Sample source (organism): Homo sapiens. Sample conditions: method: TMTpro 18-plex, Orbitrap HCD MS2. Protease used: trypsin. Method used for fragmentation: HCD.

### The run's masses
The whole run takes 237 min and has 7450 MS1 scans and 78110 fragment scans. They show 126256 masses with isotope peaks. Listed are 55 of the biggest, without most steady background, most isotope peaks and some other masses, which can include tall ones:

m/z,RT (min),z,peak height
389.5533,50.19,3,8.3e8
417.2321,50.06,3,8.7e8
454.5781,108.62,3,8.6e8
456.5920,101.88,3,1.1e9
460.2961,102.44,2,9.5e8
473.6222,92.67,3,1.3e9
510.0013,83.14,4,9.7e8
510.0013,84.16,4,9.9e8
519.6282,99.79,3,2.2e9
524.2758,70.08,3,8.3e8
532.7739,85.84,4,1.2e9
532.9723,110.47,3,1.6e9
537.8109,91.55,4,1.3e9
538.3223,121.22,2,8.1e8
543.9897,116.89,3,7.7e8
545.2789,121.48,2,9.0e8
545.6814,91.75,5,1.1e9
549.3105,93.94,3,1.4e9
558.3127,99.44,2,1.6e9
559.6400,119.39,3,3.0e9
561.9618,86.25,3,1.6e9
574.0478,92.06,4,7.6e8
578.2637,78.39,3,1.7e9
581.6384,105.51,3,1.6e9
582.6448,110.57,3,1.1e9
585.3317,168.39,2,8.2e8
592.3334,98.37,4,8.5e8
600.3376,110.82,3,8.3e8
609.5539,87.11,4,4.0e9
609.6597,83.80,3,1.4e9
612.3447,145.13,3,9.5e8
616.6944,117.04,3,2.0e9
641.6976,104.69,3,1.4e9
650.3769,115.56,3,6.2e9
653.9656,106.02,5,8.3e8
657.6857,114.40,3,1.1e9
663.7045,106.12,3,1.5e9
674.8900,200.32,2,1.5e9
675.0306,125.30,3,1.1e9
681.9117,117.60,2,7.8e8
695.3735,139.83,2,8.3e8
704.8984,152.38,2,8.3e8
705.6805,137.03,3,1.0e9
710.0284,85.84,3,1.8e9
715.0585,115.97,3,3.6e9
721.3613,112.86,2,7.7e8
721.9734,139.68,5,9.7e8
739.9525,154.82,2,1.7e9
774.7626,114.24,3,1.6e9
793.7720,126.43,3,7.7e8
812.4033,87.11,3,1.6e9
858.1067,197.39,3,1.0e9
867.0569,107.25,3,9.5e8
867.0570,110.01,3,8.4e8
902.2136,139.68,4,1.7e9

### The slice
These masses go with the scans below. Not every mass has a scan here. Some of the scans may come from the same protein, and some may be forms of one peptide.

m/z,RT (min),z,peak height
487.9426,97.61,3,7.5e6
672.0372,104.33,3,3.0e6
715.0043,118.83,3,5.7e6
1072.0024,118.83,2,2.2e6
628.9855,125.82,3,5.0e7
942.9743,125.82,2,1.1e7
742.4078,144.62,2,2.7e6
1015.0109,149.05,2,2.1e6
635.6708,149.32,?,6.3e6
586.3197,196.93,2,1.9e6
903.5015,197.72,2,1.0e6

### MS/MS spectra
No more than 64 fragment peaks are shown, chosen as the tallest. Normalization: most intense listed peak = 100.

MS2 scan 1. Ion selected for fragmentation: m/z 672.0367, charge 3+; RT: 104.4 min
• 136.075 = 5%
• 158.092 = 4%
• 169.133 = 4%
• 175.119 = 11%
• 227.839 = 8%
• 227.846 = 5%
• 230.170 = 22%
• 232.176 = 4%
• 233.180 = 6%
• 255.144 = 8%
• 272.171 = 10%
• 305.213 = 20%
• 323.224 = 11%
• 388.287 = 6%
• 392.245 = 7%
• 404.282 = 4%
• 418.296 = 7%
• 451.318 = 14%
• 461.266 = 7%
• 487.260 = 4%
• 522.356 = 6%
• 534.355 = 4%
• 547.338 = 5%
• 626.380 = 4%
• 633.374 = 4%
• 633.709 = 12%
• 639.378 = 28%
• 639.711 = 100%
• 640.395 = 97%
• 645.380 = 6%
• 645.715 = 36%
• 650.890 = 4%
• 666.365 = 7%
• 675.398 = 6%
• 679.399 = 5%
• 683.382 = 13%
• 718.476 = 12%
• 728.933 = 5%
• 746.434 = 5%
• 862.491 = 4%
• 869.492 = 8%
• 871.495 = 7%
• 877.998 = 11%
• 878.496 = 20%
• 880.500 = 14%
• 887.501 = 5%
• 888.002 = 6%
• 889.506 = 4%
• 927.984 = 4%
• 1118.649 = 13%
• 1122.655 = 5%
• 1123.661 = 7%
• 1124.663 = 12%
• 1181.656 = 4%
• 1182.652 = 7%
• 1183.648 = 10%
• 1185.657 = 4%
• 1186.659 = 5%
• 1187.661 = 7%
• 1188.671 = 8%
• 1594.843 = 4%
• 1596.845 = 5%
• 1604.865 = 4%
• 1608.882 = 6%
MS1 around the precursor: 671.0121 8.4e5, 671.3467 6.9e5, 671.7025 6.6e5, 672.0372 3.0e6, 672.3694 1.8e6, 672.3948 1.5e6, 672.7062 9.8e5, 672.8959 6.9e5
Proposed sequence: [TMTpro]-SS[Phospho]VGPSK[TMTpro]PVSQPR
P(correct): 60%
Alternative assignments: [TMTpro]-SSVGPS[Phospho]K[TMTpro]PVSQPR (35%)
Positional isomers that this scan does not fully resolve.
Peaks accounted for, taking the likeliest candidate: 175.119 -> y1 | 272.171 -> y2 | 487.260 -> y4 | 683.382 -> y6 | 392.245 -> b1 | 666.365 -> b7^2 | 158.092 -> y1-17 | 255.144 -> y2-17 | 461.266 -> b2-98 | 639.378 -> parent-98^3 | 305.213 -> tag ion

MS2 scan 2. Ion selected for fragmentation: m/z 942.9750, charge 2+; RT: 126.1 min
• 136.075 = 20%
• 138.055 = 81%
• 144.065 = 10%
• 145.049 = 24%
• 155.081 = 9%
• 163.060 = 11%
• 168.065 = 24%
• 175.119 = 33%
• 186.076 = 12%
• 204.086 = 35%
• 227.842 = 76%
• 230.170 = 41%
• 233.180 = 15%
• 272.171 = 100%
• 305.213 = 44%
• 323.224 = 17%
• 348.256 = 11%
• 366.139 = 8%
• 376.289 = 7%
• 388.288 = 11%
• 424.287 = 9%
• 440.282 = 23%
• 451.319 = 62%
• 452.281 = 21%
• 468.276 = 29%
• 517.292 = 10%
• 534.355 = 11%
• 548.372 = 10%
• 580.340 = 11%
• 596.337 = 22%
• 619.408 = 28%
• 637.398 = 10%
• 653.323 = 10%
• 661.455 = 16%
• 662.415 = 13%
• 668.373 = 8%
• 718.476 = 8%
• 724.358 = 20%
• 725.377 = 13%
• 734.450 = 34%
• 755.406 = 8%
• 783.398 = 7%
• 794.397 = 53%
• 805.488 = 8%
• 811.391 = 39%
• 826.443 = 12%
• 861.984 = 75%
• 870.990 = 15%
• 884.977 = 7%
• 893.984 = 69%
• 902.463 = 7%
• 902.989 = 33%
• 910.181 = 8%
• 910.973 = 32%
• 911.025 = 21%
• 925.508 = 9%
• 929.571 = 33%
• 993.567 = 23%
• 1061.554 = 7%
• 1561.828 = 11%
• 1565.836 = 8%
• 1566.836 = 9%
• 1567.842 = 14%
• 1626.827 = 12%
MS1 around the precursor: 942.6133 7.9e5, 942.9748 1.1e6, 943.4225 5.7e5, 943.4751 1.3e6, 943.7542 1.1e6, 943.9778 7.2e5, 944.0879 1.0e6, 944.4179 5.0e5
Proposed sequence: [TMTpro]-YQES[Phospho]PGIQM[Oxidation]K[TMTpro]
P(correct): 99%
Alternative assignments: none
Peaks accounted for: 451.319 -> y1 | 993.567 -> y6 | 468.276 -> b1 | 596.337 -> b2 | 725.377 -> b3 | 534.355 -> y2-64 | 580.340 -> y2-18 | 662.415 -> y3-64 | 929.571 -> y6-64 | 794.397 -> b4-98 | 1061.554 -> b7-98 | 440.282 -> a1 | 893.984 -> parent-98^2 | 910.973 -> parent-64^2 | 136.075 -> Y immonium | 305.213 -> tag ion
Probably co-isolated: [TMTpro]-TC[Carbamidomethyl]SASPGC[Carbamidomethyl]C[Carbamidomethyl]GSM[Oxidation]M[Oxidation]GQDAPWK[TMTpro] (3+), giving 637.398 -> y2 | 653.323 -> b3 | 724.358 -> b4 | 734.450 -> y3 | 805.488 -> y4 | 811.391 -> b5

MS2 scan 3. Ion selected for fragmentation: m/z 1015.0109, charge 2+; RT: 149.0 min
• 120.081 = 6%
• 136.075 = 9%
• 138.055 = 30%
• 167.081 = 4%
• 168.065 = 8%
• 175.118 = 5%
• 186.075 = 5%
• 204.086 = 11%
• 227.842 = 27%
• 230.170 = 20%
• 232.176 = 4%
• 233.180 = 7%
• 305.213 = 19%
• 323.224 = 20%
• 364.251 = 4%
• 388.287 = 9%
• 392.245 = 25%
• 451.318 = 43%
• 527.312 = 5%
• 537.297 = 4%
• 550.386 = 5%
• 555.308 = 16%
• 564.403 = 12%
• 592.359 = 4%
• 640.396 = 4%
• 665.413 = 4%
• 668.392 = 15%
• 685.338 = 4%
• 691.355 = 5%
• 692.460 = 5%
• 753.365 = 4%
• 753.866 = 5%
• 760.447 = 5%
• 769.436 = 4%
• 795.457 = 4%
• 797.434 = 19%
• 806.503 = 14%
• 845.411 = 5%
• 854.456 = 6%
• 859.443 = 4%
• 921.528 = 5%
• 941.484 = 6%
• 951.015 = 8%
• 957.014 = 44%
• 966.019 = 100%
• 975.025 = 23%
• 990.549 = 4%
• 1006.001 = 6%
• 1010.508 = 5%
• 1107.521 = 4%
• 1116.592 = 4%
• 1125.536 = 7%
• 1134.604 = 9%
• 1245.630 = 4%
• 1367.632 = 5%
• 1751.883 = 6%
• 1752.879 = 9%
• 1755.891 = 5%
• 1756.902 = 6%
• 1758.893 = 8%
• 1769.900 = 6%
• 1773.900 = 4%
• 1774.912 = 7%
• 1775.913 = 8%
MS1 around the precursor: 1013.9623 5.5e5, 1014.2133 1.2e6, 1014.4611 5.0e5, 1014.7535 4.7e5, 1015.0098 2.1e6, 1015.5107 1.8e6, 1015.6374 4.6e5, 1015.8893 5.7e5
Proposed sequence: [TMTpro]-SYLEGSS[Phospho]DNQLK[TMTpro]
P(correct): 98%
Alternative assignments: none
Peaks accounted for: 451.318 -> y1 | 564.403 -> y2 | 692.460 -> y3 | 806.503 -> y4 | 921.528 -> y5 | 392.245 -> b1 | 555.308 -> b2 | 668.392 -> b3 | 797.434 -> b4 | 854.456 -> b5 | 941.484 -> b6 | 990.549 -> y6-98 | 1134.604 -> y8-98 | 537.297 -> b2-18 | 1010.508 -> b7-98 | 1125.536 -> b8-98 | 1367.632 -> b10-98 | 364.251 -> a1 | 527.312 -> a2 | 640.396 -> a3 | 769.436 -> a4 | 966.019 -> parent-98^2 | 1006.001 -> parent-18^2 | 136.075 -> Y immonium | 305.213 -> tag ion

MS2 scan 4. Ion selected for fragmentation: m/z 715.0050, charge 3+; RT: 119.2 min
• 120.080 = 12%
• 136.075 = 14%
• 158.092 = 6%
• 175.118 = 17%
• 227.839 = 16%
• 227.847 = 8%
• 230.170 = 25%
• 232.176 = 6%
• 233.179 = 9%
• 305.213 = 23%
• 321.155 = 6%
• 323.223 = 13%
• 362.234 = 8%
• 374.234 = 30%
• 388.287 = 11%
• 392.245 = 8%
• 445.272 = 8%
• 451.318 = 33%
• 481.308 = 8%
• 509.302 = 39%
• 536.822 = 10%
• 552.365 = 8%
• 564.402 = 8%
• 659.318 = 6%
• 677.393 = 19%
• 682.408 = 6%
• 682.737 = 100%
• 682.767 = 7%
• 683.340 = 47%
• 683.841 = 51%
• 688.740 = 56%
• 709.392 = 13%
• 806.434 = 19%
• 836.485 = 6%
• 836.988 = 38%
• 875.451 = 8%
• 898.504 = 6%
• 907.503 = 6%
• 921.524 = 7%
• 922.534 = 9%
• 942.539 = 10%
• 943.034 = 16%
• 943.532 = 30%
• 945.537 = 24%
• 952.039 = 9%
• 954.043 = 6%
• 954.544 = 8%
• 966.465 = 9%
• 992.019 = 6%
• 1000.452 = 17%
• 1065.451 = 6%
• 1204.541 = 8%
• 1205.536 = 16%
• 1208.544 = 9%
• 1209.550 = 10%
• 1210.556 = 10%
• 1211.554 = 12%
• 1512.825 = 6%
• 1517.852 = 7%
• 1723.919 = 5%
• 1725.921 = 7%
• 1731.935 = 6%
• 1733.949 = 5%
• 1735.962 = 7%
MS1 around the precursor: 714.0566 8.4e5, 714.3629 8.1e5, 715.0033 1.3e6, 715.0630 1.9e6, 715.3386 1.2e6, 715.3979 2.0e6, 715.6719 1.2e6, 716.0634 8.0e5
Proposed sequence: [TMTpro]-GFPAEC[Carbamidomethyl]ISGNM[Oxidation]NQNQR
P(correct): 90%
Alternative assignments: none
Peaks accounted for: 175.118 -> y1 | 659.318 -> y5 | 362.234 -> b1 | 509.302 -> b2 | 677.393 -> b4 | 806.434 -> b5 | 966.465 -> b6 | 158.092 -> y1-17 | 1000.452 -> y9-64 | 481.308 -> a2 | 120.080 -> F immonium | 305.213 -> tag ion

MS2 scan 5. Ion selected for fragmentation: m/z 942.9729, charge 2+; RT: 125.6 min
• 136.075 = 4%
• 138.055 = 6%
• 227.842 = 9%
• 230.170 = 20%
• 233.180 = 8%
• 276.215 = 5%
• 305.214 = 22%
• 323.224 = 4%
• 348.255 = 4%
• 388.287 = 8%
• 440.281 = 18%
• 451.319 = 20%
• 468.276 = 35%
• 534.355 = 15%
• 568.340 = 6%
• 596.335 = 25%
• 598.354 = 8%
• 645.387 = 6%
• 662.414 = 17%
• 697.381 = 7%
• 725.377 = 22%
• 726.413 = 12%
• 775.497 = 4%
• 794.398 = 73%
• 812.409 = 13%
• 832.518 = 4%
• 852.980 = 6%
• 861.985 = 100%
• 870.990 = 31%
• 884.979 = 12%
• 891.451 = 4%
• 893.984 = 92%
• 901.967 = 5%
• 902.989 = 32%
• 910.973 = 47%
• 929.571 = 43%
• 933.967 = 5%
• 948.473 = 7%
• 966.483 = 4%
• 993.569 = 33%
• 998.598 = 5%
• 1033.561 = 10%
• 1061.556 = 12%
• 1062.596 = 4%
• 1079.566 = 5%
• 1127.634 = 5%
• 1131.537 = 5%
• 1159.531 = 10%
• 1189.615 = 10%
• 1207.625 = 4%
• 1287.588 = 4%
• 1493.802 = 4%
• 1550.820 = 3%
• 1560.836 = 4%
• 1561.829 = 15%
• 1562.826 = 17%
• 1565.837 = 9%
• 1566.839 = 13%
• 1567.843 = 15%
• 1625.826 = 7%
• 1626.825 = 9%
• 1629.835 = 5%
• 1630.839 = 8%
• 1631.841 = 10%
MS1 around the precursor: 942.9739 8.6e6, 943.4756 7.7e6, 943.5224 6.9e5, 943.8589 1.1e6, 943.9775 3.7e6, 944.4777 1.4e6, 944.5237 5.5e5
Same precursor as scan 2. The peaks in common include scan 2's b1, b2, b3, y1 and y6.
Proposed sequence: [TMTpro]-YQES[Phospho]PGIQM[Oxidation]K[TMTpro]
P(correct): 99%
Alternative assignments: none
Peaks accounted for: 451.319 -> y1 | 598.354 -> y2 | 726.413 -> y3 | 993.569 -> y6 | 468.276 -> b1 | 596.335 -> b2 | 725.377 -> b3 | 1159.531 -> b7 | 1287.588 -> b8 | 534.355 -> y2-64 | 662.414 -> y3-64 | 775.497 -> y4-64 | 832.518 -> y5-64 | 929.571 -> y6-64 | 1062.596 -> y7-98 | 794.398 -> b4-98 | 891.451 -> b5-98 | 948.473 -> b6-98 | 1061.556 -> b7-98 | 1189.615 -> b8-98 | 440.281 -> a1 | 568.340 -> a2 | 697.381 -> a3 | 1131.537 -> a7 | 893.984 -> parent-98^2 | 910.973 -> parent-64^2 | 933.967 -> parent-18^2 | 136.075 -> Y immonium | 305.214 -> tag ion

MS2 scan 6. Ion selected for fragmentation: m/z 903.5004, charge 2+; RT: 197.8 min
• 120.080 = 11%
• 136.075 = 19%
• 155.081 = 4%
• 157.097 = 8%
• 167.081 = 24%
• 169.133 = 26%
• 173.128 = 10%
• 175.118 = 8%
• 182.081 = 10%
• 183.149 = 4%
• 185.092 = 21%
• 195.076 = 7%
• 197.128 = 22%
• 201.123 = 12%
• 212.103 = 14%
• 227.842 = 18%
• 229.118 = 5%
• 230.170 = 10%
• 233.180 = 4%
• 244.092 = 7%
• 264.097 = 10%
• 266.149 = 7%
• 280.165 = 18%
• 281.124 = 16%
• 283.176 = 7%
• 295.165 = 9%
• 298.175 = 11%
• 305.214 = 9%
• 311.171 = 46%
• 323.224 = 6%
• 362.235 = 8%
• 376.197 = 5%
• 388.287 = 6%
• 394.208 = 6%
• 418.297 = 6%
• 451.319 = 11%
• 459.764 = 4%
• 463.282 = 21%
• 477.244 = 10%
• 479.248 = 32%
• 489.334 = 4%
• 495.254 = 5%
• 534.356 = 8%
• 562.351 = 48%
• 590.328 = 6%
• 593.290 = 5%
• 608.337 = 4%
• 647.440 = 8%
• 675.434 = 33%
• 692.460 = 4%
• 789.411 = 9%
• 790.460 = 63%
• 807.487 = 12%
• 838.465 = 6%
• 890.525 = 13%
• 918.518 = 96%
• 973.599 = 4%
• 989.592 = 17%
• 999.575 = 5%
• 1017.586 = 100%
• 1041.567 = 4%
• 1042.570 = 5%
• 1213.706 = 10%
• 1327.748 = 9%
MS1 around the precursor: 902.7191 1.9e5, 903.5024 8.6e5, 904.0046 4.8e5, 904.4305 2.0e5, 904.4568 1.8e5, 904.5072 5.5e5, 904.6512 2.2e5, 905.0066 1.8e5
Proposed sequence: [TMTpro]-GTVLDQVPVNPSLY
P(correct): 99%
Alternative assignments: none
Peaks accounted for: 182.081 -> y1 | 295.165 -> y2 | 479.248 -> y4 | 593.290 -> y5 | 789.411 -> y7 | 362.235 -> b1 | 463.282 -> b2 | 562.351 -> b3 | 675.434 -> b4 | 790.460 -> b5 | 918.518 -> b6 | 1017.586 -> b7 | 1213.706 -> b9 | 1327.748 -> b10 | 999.575 -> b7-18 | 534.356 -> a3 | 647.440 -> a4 | 890.525 -> a6 | 989.592 -> a7 | 157.097 -> int. PS-28 | 167.081 -> int. PS-18 | 169.133 -> int. VP-28 | 173.128 -> int. TV-28 | 185.092 -> int. PS | 197.128 -> int. VP | 201.123 -> int. TV | 212.103 -> int. NP | 229.118 -> int. LD | 244.092 -> int. DQ | 280.165 -> int. PSL-18 | 298.175 -> int. PSL | 311.171 -> int. PVN | 495.254 -> int. PVNPS | 608.337 -> int. PVNPSL | 136.075 -> Y immonium | 305.214 -> tag ion

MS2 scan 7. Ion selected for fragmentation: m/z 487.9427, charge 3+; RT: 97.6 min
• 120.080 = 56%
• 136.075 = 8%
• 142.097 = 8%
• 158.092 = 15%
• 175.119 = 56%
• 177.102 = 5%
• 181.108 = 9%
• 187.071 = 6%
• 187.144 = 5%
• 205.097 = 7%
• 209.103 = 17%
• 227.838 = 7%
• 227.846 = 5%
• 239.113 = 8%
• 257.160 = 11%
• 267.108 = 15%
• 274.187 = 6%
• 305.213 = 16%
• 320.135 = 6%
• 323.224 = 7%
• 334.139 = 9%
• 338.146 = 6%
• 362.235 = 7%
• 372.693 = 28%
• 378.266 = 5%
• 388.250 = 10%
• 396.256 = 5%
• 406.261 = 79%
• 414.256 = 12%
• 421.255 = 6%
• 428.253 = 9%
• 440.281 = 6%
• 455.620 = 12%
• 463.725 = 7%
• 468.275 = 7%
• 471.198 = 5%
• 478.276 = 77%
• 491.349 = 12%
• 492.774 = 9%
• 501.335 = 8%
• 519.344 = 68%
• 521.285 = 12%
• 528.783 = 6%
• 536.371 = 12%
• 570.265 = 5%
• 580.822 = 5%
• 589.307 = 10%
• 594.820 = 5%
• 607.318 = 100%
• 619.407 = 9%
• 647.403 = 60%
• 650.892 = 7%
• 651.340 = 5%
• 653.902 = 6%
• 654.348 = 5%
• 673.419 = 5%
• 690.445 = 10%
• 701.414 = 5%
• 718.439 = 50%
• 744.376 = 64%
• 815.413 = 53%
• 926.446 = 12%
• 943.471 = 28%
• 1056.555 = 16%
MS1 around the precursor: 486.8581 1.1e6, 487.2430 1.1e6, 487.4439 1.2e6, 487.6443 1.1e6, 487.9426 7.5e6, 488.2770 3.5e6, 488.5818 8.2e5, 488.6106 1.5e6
Proposed sequence: [TMTpro]-TIQAHEGFVR
P(correct): 99%
Alternative assignments: none
Peaks accounted for: 175.119 -> y1 | 274.187 -> y2 | 421.255 -> y3 | 478.276 -> y4 | 607.318 -> y5 | 744.376 -> y6 | 372.693 -> y6^2 | 815.413 -> y7 | 943.471 -> y8 | 1056.555 -> y9 | 528.783 -> y9^2 | 406.261 -> b1 | 519.344 -> b2 | 647.403 -> b3 | 718.439 -> b4 | 428.253 -> b5^2 | 492.774 -> b6^2 | 521.285 -> b7^2 | 594.820 -> b8^2 | 158.092 -> y1-17 | 257.160 -> y2-17 | 589.307 -> y5-18 | 926.446 -> y8-17 | 463.725 -> y8-17^2 | 501.335 -> b2-18 | 701.414 -> b4-17 | 378.266 -> a1 | 491.349 -> a2 | 619.407 -> a3 | 690.445 -> a4 | 177.102 -> int. GF-28 | 181.108 -> int. AH-28 | 187.071 -> int. EG | 205.097 -> int. GF | 209.103 -> int. AH | 239.113 -> int. HE-28 | 267.108 -> int. HE | 320.135 -> int. AHE-18 | 334.139 -> int. EGF | 338.146 -> int. AHE | 471.198 -> int. HEGF | 120.080 -> F immonium | 305.213 -> tag ion

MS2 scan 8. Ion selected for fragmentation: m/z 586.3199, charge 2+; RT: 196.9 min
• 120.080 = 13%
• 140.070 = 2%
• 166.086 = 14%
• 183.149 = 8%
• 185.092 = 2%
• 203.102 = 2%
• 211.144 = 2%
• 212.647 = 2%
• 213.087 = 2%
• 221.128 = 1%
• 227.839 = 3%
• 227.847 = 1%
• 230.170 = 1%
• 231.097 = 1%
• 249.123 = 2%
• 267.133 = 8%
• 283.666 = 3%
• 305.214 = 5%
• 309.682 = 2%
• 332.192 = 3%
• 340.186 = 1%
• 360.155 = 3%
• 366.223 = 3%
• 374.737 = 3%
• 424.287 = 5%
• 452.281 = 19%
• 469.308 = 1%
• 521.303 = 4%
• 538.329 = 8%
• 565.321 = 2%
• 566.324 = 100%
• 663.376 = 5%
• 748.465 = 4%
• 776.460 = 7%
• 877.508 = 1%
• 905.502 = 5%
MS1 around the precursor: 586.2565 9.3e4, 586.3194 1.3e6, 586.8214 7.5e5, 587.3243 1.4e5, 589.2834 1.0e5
Proposed sequence: [TMTpro]-FNPIETF
P(correct): 99%
Alternative assignments: none
Peaks accounted for: 166.086 -> y1 | 267.133 -> y2 | 452.281 -> b1 | 566.324 -> b2 | 663.376 -> b3 | 776.460 -> b4 | 905.502 -> b5 | 249.123 -> y2-18 | 424.287 -> a1 | 538.329 -> a2 | 748.465 -> a4 | 877.508 -> a5 | 183.149 -> int. PI-28 | 203.102 -> int. ET-28 | 211.144 -> int. PI | 213.087 -> int. ET-18 | 231.097 -> int. ET | 340.186 -> int. PIE | 120.080 -> F immonium | 305.214 -> tag ion

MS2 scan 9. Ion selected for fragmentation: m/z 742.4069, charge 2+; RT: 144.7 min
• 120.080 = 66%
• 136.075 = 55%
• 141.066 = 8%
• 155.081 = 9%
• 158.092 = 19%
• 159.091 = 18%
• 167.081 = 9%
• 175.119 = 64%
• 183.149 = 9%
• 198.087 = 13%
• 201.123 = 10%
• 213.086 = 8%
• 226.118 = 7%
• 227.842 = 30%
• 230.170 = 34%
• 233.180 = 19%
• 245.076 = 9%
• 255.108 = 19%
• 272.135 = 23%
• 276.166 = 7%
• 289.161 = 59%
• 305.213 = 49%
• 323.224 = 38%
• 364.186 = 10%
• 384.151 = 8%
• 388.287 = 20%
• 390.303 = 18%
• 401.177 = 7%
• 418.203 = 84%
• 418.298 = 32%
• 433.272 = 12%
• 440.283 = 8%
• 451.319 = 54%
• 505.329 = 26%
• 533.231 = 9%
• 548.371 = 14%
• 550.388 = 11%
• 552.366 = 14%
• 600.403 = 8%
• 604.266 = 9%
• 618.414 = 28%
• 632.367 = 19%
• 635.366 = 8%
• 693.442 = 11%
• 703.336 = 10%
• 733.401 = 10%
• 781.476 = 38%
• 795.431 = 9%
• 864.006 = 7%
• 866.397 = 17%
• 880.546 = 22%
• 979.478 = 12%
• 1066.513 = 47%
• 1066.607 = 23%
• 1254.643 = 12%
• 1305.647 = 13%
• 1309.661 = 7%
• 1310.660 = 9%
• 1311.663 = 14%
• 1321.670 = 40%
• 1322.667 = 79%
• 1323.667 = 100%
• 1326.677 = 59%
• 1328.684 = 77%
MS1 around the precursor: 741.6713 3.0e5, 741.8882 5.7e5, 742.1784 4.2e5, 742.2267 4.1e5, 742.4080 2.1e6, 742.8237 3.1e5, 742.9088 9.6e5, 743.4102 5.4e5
Proposed sequence: [TMTpro]-LSLYVADENR
P(correct): 99%
Alternative assignments: none
Peaks accounted for: 175.119 -> y1 | 289.161 -> y2 | 418.203 -> y3 | 533.231 -> y4 | 604.266 -> y5 | 703.336 -> y6 | 866.397 -> y7 | 979.478 -> y8 | 1066.513 -> y9 | 418.298 -> b1 | 505.329 -> b2 | 618.414 -> b3 | 781.476 -> b4 | 880.546 -> b5 | 1066.607 -> b7 | 158.092 -> y1-17 | 272.135 -> y2-17 | 401.177 -> y3-17 | 600.403 -> b3-18 | 390.303 -> a1 | 733.401 -> parent-18^2 | 364.186 -> int. SLY | 136.075 -> Y immonium | 305.213 -> tag ion

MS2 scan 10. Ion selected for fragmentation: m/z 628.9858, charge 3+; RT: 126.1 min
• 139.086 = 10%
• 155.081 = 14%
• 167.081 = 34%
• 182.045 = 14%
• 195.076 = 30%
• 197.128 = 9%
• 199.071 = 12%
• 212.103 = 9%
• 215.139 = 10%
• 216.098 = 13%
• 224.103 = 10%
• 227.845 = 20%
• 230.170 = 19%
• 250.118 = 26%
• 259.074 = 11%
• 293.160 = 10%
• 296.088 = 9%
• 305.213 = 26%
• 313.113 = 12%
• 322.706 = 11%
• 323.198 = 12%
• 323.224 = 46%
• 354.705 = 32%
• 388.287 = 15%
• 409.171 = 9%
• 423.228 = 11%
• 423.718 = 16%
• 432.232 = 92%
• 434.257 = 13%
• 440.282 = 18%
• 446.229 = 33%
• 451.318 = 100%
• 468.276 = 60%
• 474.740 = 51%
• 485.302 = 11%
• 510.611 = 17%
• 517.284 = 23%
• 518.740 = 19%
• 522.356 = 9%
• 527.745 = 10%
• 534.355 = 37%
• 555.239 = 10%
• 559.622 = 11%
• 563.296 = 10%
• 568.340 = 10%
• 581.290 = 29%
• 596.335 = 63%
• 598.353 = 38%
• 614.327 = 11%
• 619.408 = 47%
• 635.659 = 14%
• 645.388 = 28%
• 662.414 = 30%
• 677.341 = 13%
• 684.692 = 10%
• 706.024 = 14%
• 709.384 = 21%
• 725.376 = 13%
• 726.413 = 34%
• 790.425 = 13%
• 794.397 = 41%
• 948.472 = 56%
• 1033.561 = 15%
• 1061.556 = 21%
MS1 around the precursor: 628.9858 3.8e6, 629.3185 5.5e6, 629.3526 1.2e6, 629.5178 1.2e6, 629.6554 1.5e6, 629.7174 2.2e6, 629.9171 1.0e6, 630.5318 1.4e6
The same neutral mass as scan 2, at another charge and at about the same time. Recurring here: that scan's b1, b2, b3 and y1.
Proposed sequence: [TMTpro]-YQES[Phospho]PGIQM[Oxidation]K[TMTpro]
P(correct): 99%
Alternative assignments: none
Peaks accounted for: 451.318 -> y1 | 598.353 -> y2 | 726.413 -> y3 | 468.276 -> b1 | 596.335 -> b2 | 725.376 -> b3 | 534.355 -> y2-64 | 662.414 -> y3-64 | 709.384 -> y3-17 | 794.397 -> b4-98 | 948.472 -> b6-98 | 1061.556 -> b7-98 | 440.282 -> a1 | 568.340 -> a2 | 305.213 -> tag ion

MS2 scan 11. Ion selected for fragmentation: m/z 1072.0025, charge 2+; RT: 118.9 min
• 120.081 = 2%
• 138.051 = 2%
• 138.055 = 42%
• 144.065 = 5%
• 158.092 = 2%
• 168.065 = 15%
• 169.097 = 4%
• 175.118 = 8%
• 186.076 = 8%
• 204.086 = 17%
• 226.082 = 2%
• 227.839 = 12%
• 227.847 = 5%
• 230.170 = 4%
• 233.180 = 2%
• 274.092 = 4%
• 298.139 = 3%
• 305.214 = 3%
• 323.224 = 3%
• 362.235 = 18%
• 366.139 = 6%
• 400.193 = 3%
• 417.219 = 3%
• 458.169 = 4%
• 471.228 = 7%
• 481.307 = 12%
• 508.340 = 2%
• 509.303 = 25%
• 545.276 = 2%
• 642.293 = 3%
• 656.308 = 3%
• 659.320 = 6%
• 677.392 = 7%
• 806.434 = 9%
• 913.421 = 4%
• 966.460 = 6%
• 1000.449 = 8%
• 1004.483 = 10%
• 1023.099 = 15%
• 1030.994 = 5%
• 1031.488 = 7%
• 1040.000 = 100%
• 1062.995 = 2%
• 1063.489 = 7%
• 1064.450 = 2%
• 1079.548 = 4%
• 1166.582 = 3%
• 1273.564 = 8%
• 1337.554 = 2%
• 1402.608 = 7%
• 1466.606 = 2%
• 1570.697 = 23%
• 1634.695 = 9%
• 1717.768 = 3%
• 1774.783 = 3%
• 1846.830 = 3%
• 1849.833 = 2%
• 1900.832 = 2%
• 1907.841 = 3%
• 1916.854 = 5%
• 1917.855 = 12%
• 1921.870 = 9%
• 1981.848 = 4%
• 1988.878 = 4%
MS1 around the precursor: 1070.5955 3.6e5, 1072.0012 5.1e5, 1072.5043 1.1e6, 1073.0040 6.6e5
Same neutral mass as scan 4, at another charge and at about the same time. Recurring here: that scan's b1, b2, b4, b5, b6, y1 and y5.
Proposed sequence: [TMTpro]-GFPAEC[Carbamidomethyl]ISGNM[Oxidation]NQNQR
P(correct): 99%
Alternative assignments: none
Peaks accounted for: 175.118 -> y1 | 417.219 -> y3 | 545.276 -> y4 | 659.320 -> y5 | 1064.450 -> y9 | 1337.554 -> y11 | 1466.606 -> y12 | 1634.695 -> y14 | 362.235 -> b1 | 509.303 -> b2 | 677.392 -> b4 | 806.434 -> b5 | 966.460 -> b6 | 1079.548 -> b7 | 1166.582 -> b8 | 158.092 -> y1-17 | 400.193 -> y3-17 | 642.293 -> y5-17 | 913.421 -> y8-64 | 1000.449 -> y9-64 | 1273.564 -> y11-64 | 1402.608 -> y12-64 | 1570.697 -> y14-64 | 1717.768 -> y15-64 | 481.307 -> a2 | 1040.000 -> parent-64^2 | 1062.995 -> parent-18^2 | 1063.489 -> parent-17^2 | 298.139 -> int. PAE | 458.169 -> int. PAEC[Carbamidomethyl] | 120.081 -> F immonium | 305.214 -> tag ion

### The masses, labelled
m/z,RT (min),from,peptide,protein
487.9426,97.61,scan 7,[TMTpro]-TIQAHEGFVR,DCAF13
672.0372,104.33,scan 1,[TMTpro]-SS[Phospho]VGPSK[TMTpro]PVSQPR (site uncertain),SPIN1
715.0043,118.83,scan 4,[TMTpro]-GFPAEC[Carbamidomethyl]ISGNM[Oxidation]NQNQR,DDX20
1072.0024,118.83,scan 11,[TMTpro]-GFPAEC[Carbamidomethyl]ISGNM[Oxidation]NQNQR,DDX20
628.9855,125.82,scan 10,[TMTpro]-YQES[Phospho]PGIQM[Oxidation]K[TMTpro],DDX20
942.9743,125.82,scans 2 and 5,[TMTpro]-YQES[Phospho]PGIQM[Oxidation]K[TMTpro],DDX20
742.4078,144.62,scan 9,[TMTpro]-LSLYVADENR,NEDD4L
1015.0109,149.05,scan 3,[TMTpro]-SYLEGSS[Phospho]DNQLK[TMTpro],DDX20
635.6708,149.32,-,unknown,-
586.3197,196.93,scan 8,[TMTpro]-FNPIETF,DCAF13
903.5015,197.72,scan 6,[TMTpro]-GTVLDQVPVNPSLY,SPIN1 (or a close relative)

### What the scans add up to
- Scans 1 and 6: 2 peptides of Spindlin-1 (SPIN1, Q9Y657). These scans cover residues 38-50 and 74-87 of its 262 residues. 1 of the peptides could also come from a close relative.
- Scans 2, 3, 4, 5, 10 and 11: 3 peptides of Probable ATP-dependent RNA helicase DDX20 (DDX20, Q9UHI6). These scans cover residues 333-348, 672-683 and 711-720 of its 824 residues.
- Scans 7 and 8: 2 peptides of DDB1- and CUL4-associated factor 13 (DCAF13, Q9NV06). These scans cover residues 104-113 and 204-210 of its 445 residues.